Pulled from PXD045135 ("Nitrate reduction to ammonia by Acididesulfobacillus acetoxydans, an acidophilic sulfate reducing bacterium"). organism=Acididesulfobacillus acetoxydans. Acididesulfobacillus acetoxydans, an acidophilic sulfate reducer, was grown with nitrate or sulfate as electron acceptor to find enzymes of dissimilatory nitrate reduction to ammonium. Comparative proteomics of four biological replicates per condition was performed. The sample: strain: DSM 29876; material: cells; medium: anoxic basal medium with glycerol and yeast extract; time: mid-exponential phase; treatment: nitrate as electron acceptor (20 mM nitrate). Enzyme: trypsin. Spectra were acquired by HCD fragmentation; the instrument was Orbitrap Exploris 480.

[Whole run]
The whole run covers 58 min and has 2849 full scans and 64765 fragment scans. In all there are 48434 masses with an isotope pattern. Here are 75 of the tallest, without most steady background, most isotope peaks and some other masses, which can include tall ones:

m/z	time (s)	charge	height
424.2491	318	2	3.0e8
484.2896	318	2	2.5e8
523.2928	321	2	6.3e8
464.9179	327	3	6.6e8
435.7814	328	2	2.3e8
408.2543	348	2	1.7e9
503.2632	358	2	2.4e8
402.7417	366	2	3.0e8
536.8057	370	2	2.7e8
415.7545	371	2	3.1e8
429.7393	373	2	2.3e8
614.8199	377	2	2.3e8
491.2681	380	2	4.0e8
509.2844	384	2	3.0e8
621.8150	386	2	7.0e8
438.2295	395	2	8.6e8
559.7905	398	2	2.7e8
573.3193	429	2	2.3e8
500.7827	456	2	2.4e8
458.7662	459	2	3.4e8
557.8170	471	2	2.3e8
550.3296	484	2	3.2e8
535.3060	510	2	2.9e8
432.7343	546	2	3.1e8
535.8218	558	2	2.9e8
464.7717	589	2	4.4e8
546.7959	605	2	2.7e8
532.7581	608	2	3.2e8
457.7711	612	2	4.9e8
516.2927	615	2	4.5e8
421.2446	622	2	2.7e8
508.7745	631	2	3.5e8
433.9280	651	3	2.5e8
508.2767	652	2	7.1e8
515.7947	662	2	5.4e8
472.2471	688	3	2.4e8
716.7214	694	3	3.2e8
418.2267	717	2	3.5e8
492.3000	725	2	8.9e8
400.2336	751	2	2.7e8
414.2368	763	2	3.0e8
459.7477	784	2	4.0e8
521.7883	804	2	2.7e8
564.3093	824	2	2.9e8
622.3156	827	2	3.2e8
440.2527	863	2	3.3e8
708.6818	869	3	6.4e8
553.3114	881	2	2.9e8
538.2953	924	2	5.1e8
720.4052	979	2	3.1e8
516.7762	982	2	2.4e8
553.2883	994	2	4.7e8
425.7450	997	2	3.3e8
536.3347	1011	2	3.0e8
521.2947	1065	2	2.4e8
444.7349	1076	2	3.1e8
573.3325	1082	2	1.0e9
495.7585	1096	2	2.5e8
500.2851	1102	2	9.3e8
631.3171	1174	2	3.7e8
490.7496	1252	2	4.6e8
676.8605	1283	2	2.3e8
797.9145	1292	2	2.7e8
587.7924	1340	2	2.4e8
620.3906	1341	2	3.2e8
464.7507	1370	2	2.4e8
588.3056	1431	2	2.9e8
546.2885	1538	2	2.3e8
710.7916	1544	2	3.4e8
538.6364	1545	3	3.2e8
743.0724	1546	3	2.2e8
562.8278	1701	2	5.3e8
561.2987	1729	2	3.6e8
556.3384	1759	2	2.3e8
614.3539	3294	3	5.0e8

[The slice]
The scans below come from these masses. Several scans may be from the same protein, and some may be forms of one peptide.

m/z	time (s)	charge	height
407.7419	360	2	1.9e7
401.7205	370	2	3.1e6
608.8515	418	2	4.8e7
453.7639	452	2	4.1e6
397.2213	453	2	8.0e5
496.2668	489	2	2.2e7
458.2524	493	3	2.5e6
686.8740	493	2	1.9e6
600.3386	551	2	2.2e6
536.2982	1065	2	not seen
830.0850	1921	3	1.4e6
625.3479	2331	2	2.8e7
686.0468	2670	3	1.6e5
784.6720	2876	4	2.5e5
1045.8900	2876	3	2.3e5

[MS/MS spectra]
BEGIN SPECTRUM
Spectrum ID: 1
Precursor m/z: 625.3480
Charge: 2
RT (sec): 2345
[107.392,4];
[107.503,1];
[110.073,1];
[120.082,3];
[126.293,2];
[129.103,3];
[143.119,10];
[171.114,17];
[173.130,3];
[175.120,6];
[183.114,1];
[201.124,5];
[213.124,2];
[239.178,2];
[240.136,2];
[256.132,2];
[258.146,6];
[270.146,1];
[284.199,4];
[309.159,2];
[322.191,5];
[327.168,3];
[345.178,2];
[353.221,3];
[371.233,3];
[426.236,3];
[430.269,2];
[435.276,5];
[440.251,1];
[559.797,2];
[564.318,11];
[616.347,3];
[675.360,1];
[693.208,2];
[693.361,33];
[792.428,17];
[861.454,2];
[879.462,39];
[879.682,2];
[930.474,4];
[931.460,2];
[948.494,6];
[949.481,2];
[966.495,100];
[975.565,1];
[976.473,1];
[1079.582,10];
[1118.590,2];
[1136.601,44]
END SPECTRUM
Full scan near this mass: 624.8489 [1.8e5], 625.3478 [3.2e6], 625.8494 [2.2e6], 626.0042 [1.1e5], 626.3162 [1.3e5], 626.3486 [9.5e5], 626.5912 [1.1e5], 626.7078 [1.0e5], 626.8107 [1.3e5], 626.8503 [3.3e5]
Fragment matches:
y1+ +R	175.120
y2+ +F	322.191
y3+ +L	435.276
y4+ +E	564.318
y5+ +E	693.361
y6+ +V	792.428
y7+ +S	879.462
y8+ +S	966.495
y9+ +I	1079.582
y10+ +G	1136.601
b2+ +IG	171.114
b3+ +I	284.199
b4+ +S	371.233
y7-H2O+	861.454
y10-H2O+	1118.590
y10-H2O++	559.797
b4-H2O+	353.221
b5-H2O+	440.251
a2+	143.119
precursor-H2O++	616.347
int. IS-CO	173.130
int. IS-H2O	183.114
int. IS	201.124
int. GIS-H2O	240.136
int. GIS	258.146
int. GISS	345.178
imm. F	120.082
ID: IGISSVEELFR (confident)
From: Probable glycine dehydrogenase (decarboxylating) subunit 1 (gcvPA, A0A8S0WHQ8)

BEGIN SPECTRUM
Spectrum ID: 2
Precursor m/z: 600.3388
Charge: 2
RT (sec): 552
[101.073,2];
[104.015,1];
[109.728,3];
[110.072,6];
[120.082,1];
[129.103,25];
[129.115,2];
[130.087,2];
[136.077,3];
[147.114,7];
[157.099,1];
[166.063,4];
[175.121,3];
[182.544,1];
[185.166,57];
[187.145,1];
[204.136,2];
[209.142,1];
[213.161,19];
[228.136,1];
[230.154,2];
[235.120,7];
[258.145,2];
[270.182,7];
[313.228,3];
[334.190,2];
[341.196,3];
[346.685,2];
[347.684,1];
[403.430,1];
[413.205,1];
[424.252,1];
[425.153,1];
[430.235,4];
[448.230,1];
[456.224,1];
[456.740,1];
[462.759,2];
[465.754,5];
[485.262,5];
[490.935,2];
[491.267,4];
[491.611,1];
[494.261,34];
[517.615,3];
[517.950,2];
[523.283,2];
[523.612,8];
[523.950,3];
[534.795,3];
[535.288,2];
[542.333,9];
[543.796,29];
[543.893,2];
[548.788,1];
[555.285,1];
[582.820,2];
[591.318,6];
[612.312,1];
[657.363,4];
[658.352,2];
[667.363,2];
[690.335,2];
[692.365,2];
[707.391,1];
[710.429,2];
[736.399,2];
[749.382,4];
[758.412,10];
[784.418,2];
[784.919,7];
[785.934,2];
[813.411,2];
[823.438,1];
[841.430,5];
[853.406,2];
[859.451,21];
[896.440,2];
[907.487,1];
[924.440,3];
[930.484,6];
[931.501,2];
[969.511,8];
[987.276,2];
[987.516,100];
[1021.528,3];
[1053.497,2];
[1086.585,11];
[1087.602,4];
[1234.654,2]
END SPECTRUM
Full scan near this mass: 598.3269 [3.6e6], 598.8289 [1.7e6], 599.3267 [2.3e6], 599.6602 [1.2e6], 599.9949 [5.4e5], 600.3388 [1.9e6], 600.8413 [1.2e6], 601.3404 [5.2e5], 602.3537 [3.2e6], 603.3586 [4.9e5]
Fragment matches:
y1+ +K	147.114
y5+	542.333
y6+ +D	657.363
y7+ +T	758.412
y8+ +T	859.451
y8++	430.235
y9++ +A	465.754
y10+ +G	987.516
y10++	494.261
y11+ +V	1086.585
y11++	543.796
b2+ +IV	213.161
b3+ +G	270.182
y1-H2O+	129.103
y1-NH3+	130.087
y10-H2O+	969.511
y10-H2O++	485.262
y11-H2O++	534.795
y11-NH3++	535.288
a2+	185.166
int. VG	157.099
int. VGA	228.136
ID: IVGATTDKN(-nh3)GLK (likely)
From: Probable glycine dehydrogenase (decarboxylating) subunit 1 (gcvPA, A0A8S0WHQ8), if the peptide is right

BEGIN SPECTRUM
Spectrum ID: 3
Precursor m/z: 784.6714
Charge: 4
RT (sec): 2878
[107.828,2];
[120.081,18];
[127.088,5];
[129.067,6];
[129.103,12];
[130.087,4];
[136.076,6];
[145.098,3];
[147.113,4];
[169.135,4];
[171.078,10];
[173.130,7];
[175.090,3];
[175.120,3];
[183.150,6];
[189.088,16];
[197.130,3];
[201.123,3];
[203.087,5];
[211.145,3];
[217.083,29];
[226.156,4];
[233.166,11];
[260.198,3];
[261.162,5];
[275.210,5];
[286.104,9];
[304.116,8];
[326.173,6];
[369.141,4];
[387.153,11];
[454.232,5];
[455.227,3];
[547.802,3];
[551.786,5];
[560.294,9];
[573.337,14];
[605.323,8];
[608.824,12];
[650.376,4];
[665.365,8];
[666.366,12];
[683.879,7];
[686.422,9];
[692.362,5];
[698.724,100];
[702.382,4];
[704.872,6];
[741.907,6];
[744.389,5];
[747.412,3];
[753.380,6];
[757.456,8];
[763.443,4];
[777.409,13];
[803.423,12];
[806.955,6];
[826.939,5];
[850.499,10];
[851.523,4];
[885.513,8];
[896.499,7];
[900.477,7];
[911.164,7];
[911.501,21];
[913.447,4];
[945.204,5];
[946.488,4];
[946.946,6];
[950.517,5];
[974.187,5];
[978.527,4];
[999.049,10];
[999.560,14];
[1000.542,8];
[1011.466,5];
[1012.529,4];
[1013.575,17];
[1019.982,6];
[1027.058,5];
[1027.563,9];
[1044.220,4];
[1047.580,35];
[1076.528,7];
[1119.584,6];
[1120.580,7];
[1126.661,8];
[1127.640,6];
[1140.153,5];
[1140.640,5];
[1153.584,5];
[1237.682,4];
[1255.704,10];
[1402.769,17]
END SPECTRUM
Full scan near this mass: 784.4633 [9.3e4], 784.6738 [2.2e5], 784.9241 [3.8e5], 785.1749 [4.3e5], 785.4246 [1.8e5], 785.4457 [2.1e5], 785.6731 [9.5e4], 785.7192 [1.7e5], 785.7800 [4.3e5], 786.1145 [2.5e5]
Fragment matches:
y1+ +K	147.113
y2+ +K	275.210
y5+ +FLD	650.376
y7+ +SL	850.499
y8+ +Y	1013.575
y9+ +I	1126.661
y10+ +E	1255.704
y11+ +F	1402.769
y13++ +PL	806.955
y17++	978.527
y18++ +P	1027.058
y24+++	911.164
b2+ +TD	217.083
b3+ +S	304.116
y1-H2O+	129.103
y1-NH3+	130.087
y10-H2O+	1237.682
b3-H2O+	286.104
b4-H2O+	387.153
b15-H2O++	753.380
a2+	189.088
int. PVE	326.173
int. PVEQ	454.232
imm. F	120.081
imm. Y	136.076
y24+++ M+1	911.501
y18++ M+1	1027.563
ID: TDSTPVEQPKPTAGNPLFEIYSLFLDKK (confident)
From: Tryptophan--tRNA ligase (trpS, A0A8S0XAT2)
Looks chimeric with: FLPPLTVSKEEIDQALGILDR/3 at m/z 785.45, with y1+ 175.120, b2+ 261.162, y5+ 573.337, y6+ 686.422, y7+ 757.456, y8+ 885.513, y9+ 1000.542

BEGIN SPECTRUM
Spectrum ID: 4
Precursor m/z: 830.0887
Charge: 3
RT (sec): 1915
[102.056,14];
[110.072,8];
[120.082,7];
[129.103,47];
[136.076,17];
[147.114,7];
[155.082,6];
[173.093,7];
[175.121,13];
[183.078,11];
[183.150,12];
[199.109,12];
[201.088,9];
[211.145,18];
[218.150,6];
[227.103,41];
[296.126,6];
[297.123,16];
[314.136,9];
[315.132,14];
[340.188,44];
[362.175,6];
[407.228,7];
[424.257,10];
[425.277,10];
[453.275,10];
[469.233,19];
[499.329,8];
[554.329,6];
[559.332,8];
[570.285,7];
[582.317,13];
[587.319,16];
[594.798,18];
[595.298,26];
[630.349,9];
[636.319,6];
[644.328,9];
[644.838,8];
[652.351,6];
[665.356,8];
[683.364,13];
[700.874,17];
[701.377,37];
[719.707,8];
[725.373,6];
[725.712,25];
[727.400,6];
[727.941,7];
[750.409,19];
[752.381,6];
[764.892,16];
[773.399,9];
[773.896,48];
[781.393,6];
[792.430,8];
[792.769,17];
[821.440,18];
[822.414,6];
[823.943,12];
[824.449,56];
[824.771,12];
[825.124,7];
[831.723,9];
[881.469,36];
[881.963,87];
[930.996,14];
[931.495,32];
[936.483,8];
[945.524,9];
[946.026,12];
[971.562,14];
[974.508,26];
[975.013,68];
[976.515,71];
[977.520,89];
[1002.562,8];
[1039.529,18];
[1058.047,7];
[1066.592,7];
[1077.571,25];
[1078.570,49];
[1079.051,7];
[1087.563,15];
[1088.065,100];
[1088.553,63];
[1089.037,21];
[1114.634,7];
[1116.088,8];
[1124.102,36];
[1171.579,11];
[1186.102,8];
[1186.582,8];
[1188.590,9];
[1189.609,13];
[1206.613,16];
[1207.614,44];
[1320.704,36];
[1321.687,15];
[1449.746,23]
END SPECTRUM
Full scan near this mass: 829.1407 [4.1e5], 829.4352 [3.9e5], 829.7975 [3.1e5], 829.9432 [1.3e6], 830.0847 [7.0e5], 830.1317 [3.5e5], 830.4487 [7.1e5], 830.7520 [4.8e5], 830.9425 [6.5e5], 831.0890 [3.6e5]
Fragment matches:
y1+ +R	175.121
y5+	630.349
y11+	1188.590
y11++	594.798
y12++ +V	644.328
y13++ +L	700.874
y14++ +V	750.409
y15++ +F	823.943
y16++ +D	881.469
y17++ +V	930.996
y18++ +S	974.508
y20++ +PE	1087.563
y20+++	725.373
b2+ +EA	201.088
b3+ +N	315.132
y11-NH3+	1171.579
y20-NH3++	1079.051
b2-H2O+	183.078
b3-H2O+	297.123
a1+	102.056
a2+	173.093
imm. F	120.082
y11++ M+1	595.298
ID: EANPESVDFVLVPGAAFDRQGNR (confident)
From: 5-formyltetrahydrofolate cyclo-ligase (DEACI_0617, A0A8S0X4D3)
Looks chimeric with: LPELETPVELEYAR/2 at m/z 829.94, with b2+ 211.145, b3+ 340.188, b4+ 453.275, b5+ 582.317, b6+ 683.364, y8+ 976.515, y10+ 1206.613

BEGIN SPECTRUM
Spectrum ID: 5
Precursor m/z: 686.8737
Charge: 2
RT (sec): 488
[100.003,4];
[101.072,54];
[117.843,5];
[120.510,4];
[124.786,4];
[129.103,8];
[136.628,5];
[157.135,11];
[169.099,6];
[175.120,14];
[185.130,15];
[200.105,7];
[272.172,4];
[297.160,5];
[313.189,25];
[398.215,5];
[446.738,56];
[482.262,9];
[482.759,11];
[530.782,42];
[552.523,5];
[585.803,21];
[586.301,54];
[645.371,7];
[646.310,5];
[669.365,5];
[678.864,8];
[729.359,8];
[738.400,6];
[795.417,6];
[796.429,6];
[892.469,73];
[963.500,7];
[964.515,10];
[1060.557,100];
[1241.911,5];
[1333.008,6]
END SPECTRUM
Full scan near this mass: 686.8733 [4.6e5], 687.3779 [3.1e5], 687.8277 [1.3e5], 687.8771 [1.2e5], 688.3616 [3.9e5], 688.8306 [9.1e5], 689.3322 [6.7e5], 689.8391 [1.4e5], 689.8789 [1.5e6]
Fragment matches:
y1+ +R	175.120
y6+	738.400
y7+ +G	795.417
y7++	398.215
y8+ +P	892.469
y8++	446.738
y9+ +A	963.500
y9++	482.262
y10+ +P	1060.557
y10++	530.782
b2+ +LA	185.130
b3+ +Q	313.189
y11-H2O++	585.803
y11-NH3++	586.301
a2+	157.135
int. PA	169.099
int. AQ	200.105
int. AQP	297.160
imm. Q	101.072
ID: LAQPAPGPHEVTR (confident)
From: Small acid-soluble spore protein, alpha/beta-type, conserved site (DEACI_0550, A0A8S0W237)

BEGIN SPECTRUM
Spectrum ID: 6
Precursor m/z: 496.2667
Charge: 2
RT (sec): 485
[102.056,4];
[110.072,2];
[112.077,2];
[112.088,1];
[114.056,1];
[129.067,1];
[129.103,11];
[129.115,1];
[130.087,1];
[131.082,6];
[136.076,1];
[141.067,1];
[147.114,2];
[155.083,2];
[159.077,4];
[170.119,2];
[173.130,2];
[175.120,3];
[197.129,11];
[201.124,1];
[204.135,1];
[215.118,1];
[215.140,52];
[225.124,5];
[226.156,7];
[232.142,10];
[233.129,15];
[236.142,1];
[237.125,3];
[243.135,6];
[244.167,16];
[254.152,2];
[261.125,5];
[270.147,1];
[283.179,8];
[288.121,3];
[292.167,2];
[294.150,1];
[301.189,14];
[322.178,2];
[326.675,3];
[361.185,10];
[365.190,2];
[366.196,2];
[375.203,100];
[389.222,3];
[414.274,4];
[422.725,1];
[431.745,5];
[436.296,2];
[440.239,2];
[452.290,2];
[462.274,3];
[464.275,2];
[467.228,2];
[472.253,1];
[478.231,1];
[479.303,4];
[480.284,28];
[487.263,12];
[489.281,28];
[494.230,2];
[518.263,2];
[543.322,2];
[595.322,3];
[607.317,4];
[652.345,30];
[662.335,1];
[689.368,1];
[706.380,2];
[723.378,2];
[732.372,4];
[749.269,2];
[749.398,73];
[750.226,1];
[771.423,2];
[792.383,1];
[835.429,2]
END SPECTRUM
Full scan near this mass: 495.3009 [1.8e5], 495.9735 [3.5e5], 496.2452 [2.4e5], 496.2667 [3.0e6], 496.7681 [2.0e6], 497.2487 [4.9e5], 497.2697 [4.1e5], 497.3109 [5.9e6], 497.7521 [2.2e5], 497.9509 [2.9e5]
Fragment matches:
y1+ +R	175.120
y2+ +G	232.142
y3+ +E	361.185
y4+ +K	489.281
y5+ +Y	652.345
y5++	326.675
y6+ +P	749.398
y6++	375.203
y7++ +L	431.745
b2+ +EL	243.135
y2-NH3+	215.118
y4-NH3+	472.253
y4-H2O++	236.142
y6-NH3+	732.372
y6-H2O++	366.196
b2-H2O+	225.124
b3-H2O+	322.178
a1+	102.056
a2+	215.140
precursor-H2O++	487.263
int. PY-CO	233.129
int. PY	261.125
int. YK	292.167
int. PYK	389.222
int. YKEG	478.231
int. PYKE	518.263
imm. R-NH3	112.088
imm. R	129.115
imm. Y	136.076
ID: ELPYKEGR (confident)
From: Probable glycine dehydrogenase (decarboxylating) subunit 1 (gcvPA, A0A8S0WHQ8)

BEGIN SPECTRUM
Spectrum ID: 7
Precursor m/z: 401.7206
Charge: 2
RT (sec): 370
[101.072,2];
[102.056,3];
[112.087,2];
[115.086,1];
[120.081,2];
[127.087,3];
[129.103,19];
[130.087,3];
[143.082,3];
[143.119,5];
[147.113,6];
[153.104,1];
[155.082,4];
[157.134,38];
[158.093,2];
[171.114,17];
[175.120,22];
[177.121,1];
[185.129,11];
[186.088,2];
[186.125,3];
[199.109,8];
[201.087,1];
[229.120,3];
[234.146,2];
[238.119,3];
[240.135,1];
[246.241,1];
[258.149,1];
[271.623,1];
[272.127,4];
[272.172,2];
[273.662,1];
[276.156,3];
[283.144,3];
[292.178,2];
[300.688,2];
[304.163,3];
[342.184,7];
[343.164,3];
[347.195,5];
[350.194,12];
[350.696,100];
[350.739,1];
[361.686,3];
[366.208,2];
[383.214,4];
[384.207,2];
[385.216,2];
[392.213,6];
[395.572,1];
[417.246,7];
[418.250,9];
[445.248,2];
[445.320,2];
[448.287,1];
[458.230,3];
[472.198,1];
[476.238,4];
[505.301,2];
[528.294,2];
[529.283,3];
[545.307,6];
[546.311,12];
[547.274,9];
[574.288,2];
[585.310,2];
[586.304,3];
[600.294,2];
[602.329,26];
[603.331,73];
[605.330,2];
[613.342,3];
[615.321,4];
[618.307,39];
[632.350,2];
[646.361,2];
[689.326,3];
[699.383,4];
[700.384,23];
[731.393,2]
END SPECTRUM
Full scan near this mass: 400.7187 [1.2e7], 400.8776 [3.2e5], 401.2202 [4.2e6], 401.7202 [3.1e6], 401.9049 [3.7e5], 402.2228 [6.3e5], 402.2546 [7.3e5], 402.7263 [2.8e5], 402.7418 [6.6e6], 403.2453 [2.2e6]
Fragment matches:
y1+ +K	147.113
y2+ +E	276.156
y3+ +A	347.195
y4+ +E	476.238
y5+ +A	547.274
y6+ +A	618.307
y7+ +L	731.393
b2+ +AL	185.129
y1-H2O+	129.103
y1-NH3+	130.087
y2-H2O+	258.149
y4-H2O+	458.230
y6-H2O+	600.294
a2+	157.134
int. AAE	272.127
int. AAEA	343.164
imm. E	102.056
ID: ALAAEAEK (confident)
From: Small acid-soluble spore protein, alpha/beta-type, conserved site (DEACI_0550, A0A8S0W237)
Looks chimeric with: TPGQIER/2 at m/z 400.72, with y1+ 175.120, b2+ 199.109, y2+ 304.163, y3+ 417.246, y4+ 545.307, y5+ 602.329, y6+ 699.383

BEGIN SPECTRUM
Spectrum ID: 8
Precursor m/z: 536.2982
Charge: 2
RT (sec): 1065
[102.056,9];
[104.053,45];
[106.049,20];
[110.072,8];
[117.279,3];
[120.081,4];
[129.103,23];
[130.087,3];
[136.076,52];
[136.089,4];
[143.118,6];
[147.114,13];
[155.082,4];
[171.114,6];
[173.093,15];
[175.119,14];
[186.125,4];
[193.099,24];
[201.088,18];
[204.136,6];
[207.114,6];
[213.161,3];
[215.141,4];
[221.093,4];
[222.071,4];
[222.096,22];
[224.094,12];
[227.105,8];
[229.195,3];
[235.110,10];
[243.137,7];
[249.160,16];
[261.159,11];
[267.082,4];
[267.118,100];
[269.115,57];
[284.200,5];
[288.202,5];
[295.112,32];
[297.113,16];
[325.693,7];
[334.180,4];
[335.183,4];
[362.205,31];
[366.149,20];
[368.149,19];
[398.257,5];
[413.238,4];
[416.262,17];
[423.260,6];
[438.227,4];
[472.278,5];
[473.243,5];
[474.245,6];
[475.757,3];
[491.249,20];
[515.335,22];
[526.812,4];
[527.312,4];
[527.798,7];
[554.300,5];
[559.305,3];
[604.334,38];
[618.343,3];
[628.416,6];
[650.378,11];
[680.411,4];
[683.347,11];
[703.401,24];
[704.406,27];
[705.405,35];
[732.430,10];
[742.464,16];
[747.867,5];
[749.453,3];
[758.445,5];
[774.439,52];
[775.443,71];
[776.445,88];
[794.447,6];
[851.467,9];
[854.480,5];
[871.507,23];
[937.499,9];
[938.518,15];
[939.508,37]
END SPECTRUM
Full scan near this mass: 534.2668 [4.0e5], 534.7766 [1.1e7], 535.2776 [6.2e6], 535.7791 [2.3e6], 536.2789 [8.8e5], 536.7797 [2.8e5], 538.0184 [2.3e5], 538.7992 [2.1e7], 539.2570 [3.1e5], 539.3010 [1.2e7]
Fragment matches:
y1+ +R	175.119
y2+ +I	288.202
y3+ +Q	416.262
y4+ +V	515.335
y5+ +L	628.416
y6+ +N	742.464
y7+ +E	871.507
b2+ +AE	201.088
y7-NH3+	854.480
a2+	173.093
imm. E	102.056
ID: AEENLVQIR (probable)
From: Small acid-soluble spore protein, alpha/beta-type, conserved site (DEACI_0550, A0A8S0W237)
Looks chimeric with: MYAVIETGGK/2 at m/z 534.78, with y1+ 147.114, y2+ 204.136, y3+ 261.159, b2+ 295.112, y4+ 362.205, b3+ 366.149, y5+ 491.249, y6+ 604.334, y7+ 703.401, y8+ 774.439, y9+ 937.499

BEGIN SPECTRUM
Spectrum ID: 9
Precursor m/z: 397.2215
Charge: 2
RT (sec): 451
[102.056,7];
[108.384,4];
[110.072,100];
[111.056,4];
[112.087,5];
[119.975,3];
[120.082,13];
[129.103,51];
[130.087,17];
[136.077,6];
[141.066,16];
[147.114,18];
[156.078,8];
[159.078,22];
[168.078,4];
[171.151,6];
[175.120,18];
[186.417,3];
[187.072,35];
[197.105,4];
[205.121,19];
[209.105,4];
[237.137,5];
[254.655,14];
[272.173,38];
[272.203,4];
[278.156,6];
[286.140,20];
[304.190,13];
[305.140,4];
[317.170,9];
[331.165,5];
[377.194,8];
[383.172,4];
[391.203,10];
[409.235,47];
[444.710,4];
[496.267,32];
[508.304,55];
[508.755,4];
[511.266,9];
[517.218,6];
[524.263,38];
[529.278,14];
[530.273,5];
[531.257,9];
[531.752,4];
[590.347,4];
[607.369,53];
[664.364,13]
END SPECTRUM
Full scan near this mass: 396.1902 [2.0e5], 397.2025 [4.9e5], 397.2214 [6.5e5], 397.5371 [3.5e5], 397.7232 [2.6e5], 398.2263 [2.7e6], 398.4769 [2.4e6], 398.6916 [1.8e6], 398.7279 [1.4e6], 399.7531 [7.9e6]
Fragment matches:
y1+ +R	175.120
y2+ +P	272.173
y3+ +H	409.235
y4+ +V	508.304
y4++	254.655
y5+ +V	607.369
y5++	304.190
b2+ +GE	187.072
b3+ +V	286.140
y5-NH3+	590.347
a2+	159.078
int. VH	237.137
imm. E	102.056
imm. H	110.072
imm. R-NH3	112.087
ID: GEVVHPR (confident)
From: Small acid-soluble spore protein, alpha/beta-type, conserved site (DEACI_0550, A0A8S0W237)

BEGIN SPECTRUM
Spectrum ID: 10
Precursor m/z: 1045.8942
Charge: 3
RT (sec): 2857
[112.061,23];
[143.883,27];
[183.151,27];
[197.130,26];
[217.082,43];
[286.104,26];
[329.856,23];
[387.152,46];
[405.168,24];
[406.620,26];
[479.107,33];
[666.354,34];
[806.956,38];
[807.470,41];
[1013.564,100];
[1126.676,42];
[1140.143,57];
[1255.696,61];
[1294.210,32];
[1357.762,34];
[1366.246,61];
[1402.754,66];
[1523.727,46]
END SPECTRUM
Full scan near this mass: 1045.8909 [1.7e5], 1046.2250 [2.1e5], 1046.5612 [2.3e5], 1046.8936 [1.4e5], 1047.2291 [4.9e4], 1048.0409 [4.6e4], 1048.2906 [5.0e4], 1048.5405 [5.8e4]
The same neutral mass as scan 3, at another charge and at about the same time. The peaks in common include that scan's b2+, y8+, y10+, y11+ and y13++.
Fragment matches:
y8+	1013.564
y10+ +EI	1255.696
y11+ +F	1402.754
y13++ +PL	806.956
y24++	1366.246
b2+ +TD	217.082
b4+ +ST	405.168
b15+	1523.727
b3-H2O+	286.104
b4-H2O+	387.152
int. PV	197.130
ID: TDSTPVEQPKPTAGNPLFEIYSLFLDKK (possible)
From: Tryptophan--tRNA ligase (trpS, A0A8S0XAT2), if the peptide is right

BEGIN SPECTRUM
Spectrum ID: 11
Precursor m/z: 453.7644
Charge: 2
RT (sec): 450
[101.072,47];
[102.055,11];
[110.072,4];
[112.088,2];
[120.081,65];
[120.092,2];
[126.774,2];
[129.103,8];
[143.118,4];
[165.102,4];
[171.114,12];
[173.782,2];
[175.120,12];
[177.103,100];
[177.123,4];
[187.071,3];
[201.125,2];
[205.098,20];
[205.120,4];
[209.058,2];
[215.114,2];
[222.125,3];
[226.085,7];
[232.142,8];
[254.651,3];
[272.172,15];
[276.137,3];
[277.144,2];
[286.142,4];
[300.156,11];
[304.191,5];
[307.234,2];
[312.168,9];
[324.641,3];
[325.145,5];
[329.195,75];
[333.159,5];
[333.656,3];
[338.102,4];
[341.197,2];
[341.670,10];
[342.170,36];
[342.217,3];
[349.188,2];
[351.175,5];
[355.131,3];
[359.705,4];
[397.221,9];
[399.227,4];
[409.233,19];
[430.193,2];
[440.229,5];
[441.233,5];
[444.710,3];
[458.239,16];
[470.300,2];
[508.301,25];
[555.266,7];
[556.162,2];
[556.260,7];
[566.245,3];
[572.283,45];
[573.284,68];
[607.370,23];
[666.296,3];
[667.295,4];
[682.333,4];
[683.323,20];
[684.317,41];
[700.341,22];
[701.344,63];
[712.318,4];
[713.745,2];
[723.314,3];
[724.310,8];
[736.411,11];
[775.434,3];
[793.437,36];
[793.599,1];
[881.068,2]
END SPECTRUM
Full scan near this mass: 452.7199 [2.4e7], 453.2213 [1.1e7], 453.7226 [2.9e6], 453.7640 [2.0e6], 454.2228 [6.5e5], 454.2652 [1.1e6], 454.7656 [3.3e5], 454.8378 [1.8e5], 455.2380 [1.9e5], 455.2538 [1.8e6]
Against scan 9, this peptide measures about 113.09 Da heavier. The two peak together, so the shorter may have broken off the longer in the ion source. Shared peaks include scan 9's y1+, y2+, y3+, y4+, y4++, y5+ and y5++. Moved by the same mass: scan 9's b2+ to 300.156 (b3+ here), b3+ to 399.227 (b4+ here).
Fragment matches:
y1+ +R	175.120
y2+ +P	272.172
y3+ +H	409.233
y4+ +V	508.301
y4++	254.651
y5+ +V	607.370
y5++	304.191
y6+ +E	736.411
y7+ +G	793.437
y7++	397.221
b2+ +LG	171.114
b3+ +E	300.156
b4+ +V	399.227
y6-H2O++	359.705
y7-H2O+	775.434
a2+	143.118
imm. E	102.055
imm. H	110.072
imm. R-NH3	112.088
ID: LGEVVHPR (confident)
From: Small acid-soluble spore protein, alpha/beta-type, conserved site (DEACI_0550, A0A8S0W237)
Looks chimeric with: GFQNEPGR/2 at m/z 452.72, with b2+ 205.098, y2+ 232.142, y3+ 329.195, b3+ 333.159, y4+ 458.239, y5+ 572.283, y6+ 700.341

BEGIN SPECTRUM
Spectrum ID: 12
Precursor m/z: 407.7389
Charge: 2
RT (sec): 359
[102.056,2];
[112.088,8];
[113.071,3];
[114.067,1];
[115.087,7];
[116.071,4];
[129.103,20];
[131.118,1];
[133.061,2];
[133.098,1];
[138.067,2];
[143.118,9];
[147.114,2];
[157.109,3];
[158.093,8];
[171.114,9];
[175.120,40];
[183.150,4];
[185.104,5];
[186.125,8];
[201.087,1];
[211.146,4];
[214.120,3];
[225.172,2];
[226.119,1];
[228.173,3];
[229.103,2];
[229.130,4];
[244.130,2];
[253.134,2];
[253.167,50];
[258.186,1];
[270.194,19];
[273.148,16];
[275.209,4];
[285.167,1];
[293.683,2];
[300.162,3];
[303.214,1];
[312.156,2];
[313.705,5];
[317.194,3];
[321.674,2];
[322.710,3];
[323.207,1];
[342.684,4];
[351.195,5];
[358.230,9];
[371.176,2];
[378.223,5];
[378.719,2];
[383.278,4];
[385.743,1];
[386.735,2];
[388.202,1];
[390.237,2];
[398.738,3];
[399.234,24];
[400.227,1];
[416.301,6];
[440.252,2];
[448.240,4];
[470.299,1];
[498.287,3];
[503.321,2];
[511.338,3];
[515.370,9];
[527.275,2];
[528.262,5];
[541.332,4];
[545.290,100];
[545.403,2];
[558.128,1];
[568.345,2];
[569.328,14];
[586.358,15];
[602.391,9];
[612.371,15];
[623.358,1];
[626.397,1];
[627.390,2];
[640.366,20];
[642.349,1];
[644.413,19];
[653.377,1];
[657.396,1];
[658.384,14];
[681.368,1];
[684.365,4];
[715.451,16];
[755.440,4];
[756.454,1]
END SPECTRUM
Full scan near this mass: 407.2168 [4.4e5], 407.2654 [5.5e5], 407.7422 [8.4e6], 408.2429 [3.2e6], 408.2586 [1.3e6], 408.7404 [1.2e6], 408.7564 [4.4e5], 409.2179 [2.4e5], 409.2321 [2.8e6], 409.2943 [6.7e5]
Fragment matches:
y1+ +R	175.120
y3+ +AA	317.194
y4+ +M	448.240
y5+ +P	545.290
y5++	273.148
y6++ +R	351.195
b2+ +LR	270.194
b4+ +PM	498.287
b5+ +A	569.328
b5++	285.167
b6+ +A	640.366
y1-H2O+	157.109
y1-NH3+	158.093
y2-NH3+	229.130
y3-NH3+	300.162
y5-NH3+	528.262
y6-NH3+	684.365
y6-NH3++	342.684
b2-NH3+	253.167
a5+	541.332
a6+	612.371
precursor-H2O++	398.738
precursor-NH3++	399.234
int. PM	229.103
int. PMAA	371.176
imm. R-NH3	112.088
ID: LRPMAAR (probable)
From: 5-formyltetrahydrofolate cyclo-ligase (DEACI_0617, A0A8S0X4D3)

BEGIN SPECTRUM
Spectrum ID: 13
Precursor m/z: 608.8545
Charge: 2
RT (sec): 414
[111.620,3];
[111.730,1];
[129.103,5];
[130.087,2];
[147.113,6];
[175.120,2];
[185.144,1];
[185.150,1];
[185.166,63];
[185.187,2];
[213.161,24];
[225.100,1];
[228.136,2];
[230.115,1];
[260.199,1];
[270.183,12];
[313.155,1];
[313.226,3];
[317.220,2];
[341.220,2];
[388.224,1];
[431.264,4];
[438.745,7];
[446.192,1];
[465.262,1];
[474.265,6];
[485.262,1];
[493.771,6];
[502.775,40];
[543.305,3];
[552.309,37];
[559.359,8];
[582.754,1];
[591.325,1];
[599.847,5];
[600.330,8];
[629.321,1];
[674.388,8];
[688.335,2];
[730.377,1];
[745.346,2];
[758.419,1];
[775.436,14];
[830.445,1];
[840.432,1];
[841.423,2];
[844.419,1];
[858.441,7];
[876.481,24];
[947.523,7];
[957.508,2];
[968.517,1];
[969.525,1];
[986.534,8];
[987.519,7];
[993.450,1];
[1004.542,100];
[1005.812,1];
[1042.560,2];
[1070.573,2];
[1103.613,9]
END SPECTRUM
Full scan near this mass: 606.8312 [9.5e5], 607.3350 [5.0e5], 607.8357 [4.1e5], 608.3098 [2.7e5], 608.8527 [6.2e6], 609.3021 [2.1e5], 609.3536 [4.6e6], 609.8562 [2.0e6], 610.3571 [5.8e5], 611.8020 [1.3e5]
Fragment matches:
y1+ +K	147.113
y2+ +L	260.199
y3+ +G	317.220
y4+ +N	431.264
y5+ +K	559.359
y6+ +D	674.388
y7+ +T	775.436
y7++	388.224
y8+ +T	876.481
y8++	438.745
y9+ +A	947.523
y9++	474.265
y10+ +G	1004.542
y10++	502.775
y11+ +V	1103.613
y11++	552.309
b2+ +IV	213.161
b3+ +G	270.183
b4+ +A	341.220
b10+	957.508
y1-H2O+	129.103
y1-NH3+	130.087
y9-H2O++	465.262
y10-H2O+	986.534
y10-NH3+	987.519
y10-H2O++	493.771
y11-H2O++	543.305
a2+	185.166
a4+	313.226
precursor-H2O++	599.847
int. VGA	228.136
int. GAT	230.115
ID: IVGATTDKNGLK (confident)
From: Probable glycine dehydrogenase (decarboxylating) subunit 1 (gcvPA, A0A8S0WHQ8)

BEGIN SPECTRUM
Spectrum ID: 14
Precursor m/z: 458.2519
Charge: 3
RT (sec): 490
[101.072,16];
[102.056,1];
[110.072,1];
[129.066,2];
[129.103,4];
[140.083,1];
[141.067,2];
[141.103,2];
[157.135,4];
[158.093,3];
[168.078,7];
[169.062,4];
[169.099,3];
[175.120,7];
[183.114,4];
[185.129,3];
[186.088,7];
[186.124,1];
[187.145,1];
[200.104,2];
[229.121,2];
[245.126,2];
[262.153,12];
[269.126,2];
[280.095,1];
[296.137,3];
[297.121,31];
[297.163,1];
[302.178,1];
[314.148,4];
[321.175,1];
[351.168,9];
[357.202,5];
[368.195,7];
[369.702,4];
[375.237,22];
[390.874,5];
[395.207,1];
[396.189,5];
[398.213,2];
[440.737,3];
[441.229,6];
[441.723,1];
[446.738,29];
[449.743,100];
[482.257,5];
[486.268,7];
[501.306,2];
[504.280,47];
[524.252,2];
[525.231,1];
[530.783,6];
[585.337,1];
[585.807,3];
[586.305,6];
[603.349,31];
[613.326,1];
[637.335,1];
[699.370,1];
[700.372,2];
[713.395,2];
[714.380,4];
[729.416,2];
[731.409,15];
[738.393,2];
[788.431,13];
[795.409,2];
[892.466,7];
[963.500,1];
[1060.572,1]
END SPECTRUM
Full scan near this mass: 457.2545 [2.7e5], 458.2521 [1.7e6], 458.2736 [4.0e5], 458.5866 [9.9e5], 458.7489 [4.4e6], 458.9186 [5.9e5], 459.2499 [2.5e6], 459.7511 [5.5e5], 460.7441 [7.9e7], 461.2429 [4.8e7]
Same neutral mass as scan 5, at another charge and at about the same time. Recurring here: that scan's y7+, y7++, y8+, y8++, y9+, y9++, y10+ and y10++.
Fragment matches:
y1+ +R	175.120
y3+ +VT	375.237
y4+ +E	504.280
y5++ +H	321.175
y6+ +P	738.393
y6++	369.702
y7+ +G	795.409
y7++	398.213
y8+ +P	892.466
y8++	446.738
y9+ +A	963.500
y9++	482.257
y10+ +P	1060.572
y10++	530.783
b2+ +LA	185.129
y1-NH3+	158.093
y4-H2O+	486.268
y11-H2O++	585.807
y11-NH3++	586.305
a2+	157.135
int. AQPA	368.195
imm. Q	101.072
imm. E	102.056
imm. H	110.072
ID: LAQPAPGPHEVTR (confident)
From: Small acid-soluble spore protein, alpha/beta-type, conserved site (DEACI_0550, A0A8S0W237)
Looks chimeric with: QGQVELSR/2 at m/z 458.75, with b2+ 186.088, y2+ 262.153, b3+ 314.148, y5+ 603.349, y6+ 731.409, y7+ 788.431

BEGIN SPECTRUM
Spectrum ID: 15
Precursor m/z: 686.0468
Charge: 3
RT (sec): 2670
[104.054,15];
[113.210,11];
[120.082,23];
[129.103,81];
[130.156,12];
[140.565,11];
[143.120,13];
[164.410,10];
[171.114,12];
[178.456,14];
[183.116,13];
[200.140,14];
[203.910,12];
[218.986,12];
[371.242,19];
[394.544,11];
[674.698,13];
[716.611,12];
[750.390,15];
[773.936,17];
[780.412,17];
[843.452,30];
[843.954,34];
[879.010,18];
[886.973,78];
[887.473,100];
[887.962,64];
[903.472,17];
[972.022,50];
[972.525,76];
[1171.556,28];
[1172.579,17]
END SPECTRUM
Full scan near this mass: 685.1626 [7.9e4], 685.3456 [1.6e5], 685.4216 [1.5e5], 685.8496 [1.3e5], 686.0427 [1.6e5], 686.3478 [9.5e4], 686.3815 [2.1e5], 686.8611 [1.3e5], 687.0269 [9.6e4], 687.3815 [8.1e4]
Fragment matches:
y3+ +PVR	371.242
y12++	750.390
y15++ +SSV	886.973
y17++ +GI	972.022
b2+ +IG	171.114
b15++	843.452
a2+	143.120
imm. F	120.082
b15++ M+1	843.954
y15++ M+1	887.473
y17++ M+1	972.525
ID: IGISSVEELFRDIPEPVR (probable)
From: Probable glycine dehydrogenase (decarboxylating) subunit 1 (gcvPA, A0A8S0WHQ8)

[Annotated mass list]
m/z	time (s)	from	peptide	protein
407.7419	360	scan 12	LRPMAAR	5-formyltetrahydrofolate cyclo-ligase (A0A8S0X4D3)
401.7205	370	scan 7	ALAAEAEK	Small acid-soluble spore protein, alpha/beta-type, conserved site (A0A8S0W237)
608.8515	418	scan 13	IVGATTDKNGLK	gcvPA
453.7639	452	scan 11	LGEVVHPR	Small acid-soluble spore protein, alpha/beta-type, conserved site (A0A8S0W237)
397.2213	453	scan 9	GEVVHPR	Small acid-soluble spore protein, alpha/beta-type, conserved site (A0A8S0W237)
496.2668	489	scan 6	ELPYKEGR	gcvPA
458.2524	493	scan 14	LAQPAPGPHEVTR	Small acid-soluble spore protein, alpha/beta-type, conserved site (A0A8S0W237)
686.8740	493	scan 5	LAQPAPGPHEVTR	Small acid-soluble spore protein, alpha/beta-type, conserved site (A0A8S0W237)
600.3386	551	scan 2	IVGATTDKN(-nh3)GLK (uncertain)	gcvPA, if the peptide is right
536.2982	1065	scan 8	AEENLVQIR	Small acid-soluble spore protein, alpha/beta-type, conserved site (A0A8S0W237)
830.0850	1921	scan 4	EANPESVDFVLVPGAAFDRQGNR	5-formyltetrahydrofolate cyclo-ligase (A0A8S0X4D3)
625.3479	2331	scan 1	IGISSVEELFR	gcvPA
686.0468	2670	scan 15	IGISSVEELFRDIPEPVR	gcvPA
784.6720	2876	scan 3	TDSTPVEQPKPTAGNPLFEIYSLFLDKK	trpS
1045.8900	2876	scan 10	TDSTPVEQPKPTAGNPLFEIYSLFLDKK (uncertain)	trpS, if the peptide is right

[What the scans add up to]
- Scans 1, 6, 13 and 15: 4 peptides of Probable glycine dehydrogenase (decarboxylating) subunit 1 (gcvPA, A0A8S0WHQ8). These scans cover residues 15-32, 180-187 and 290-301 of its 443 residues. Scan 2 may belong here too.
- Scans 4 and 12: 2 peptides of 5-formyltetrahydrofolate cyclo-ligase (DEACI_0617, A0A8S0X4D3). These scans cover residues 112-134 and 149-155 of its 193 residues.
- Scans 5, 7, 8, 9, 11 and 14: 5 peptides of Small acid-soluble spore protein, alpha/beta-type, conserved site (DEACI_0550, A0A8S0W237). These scans cover residues 142-149, 338-350, 408-416 and 477-484 of its 663 residues.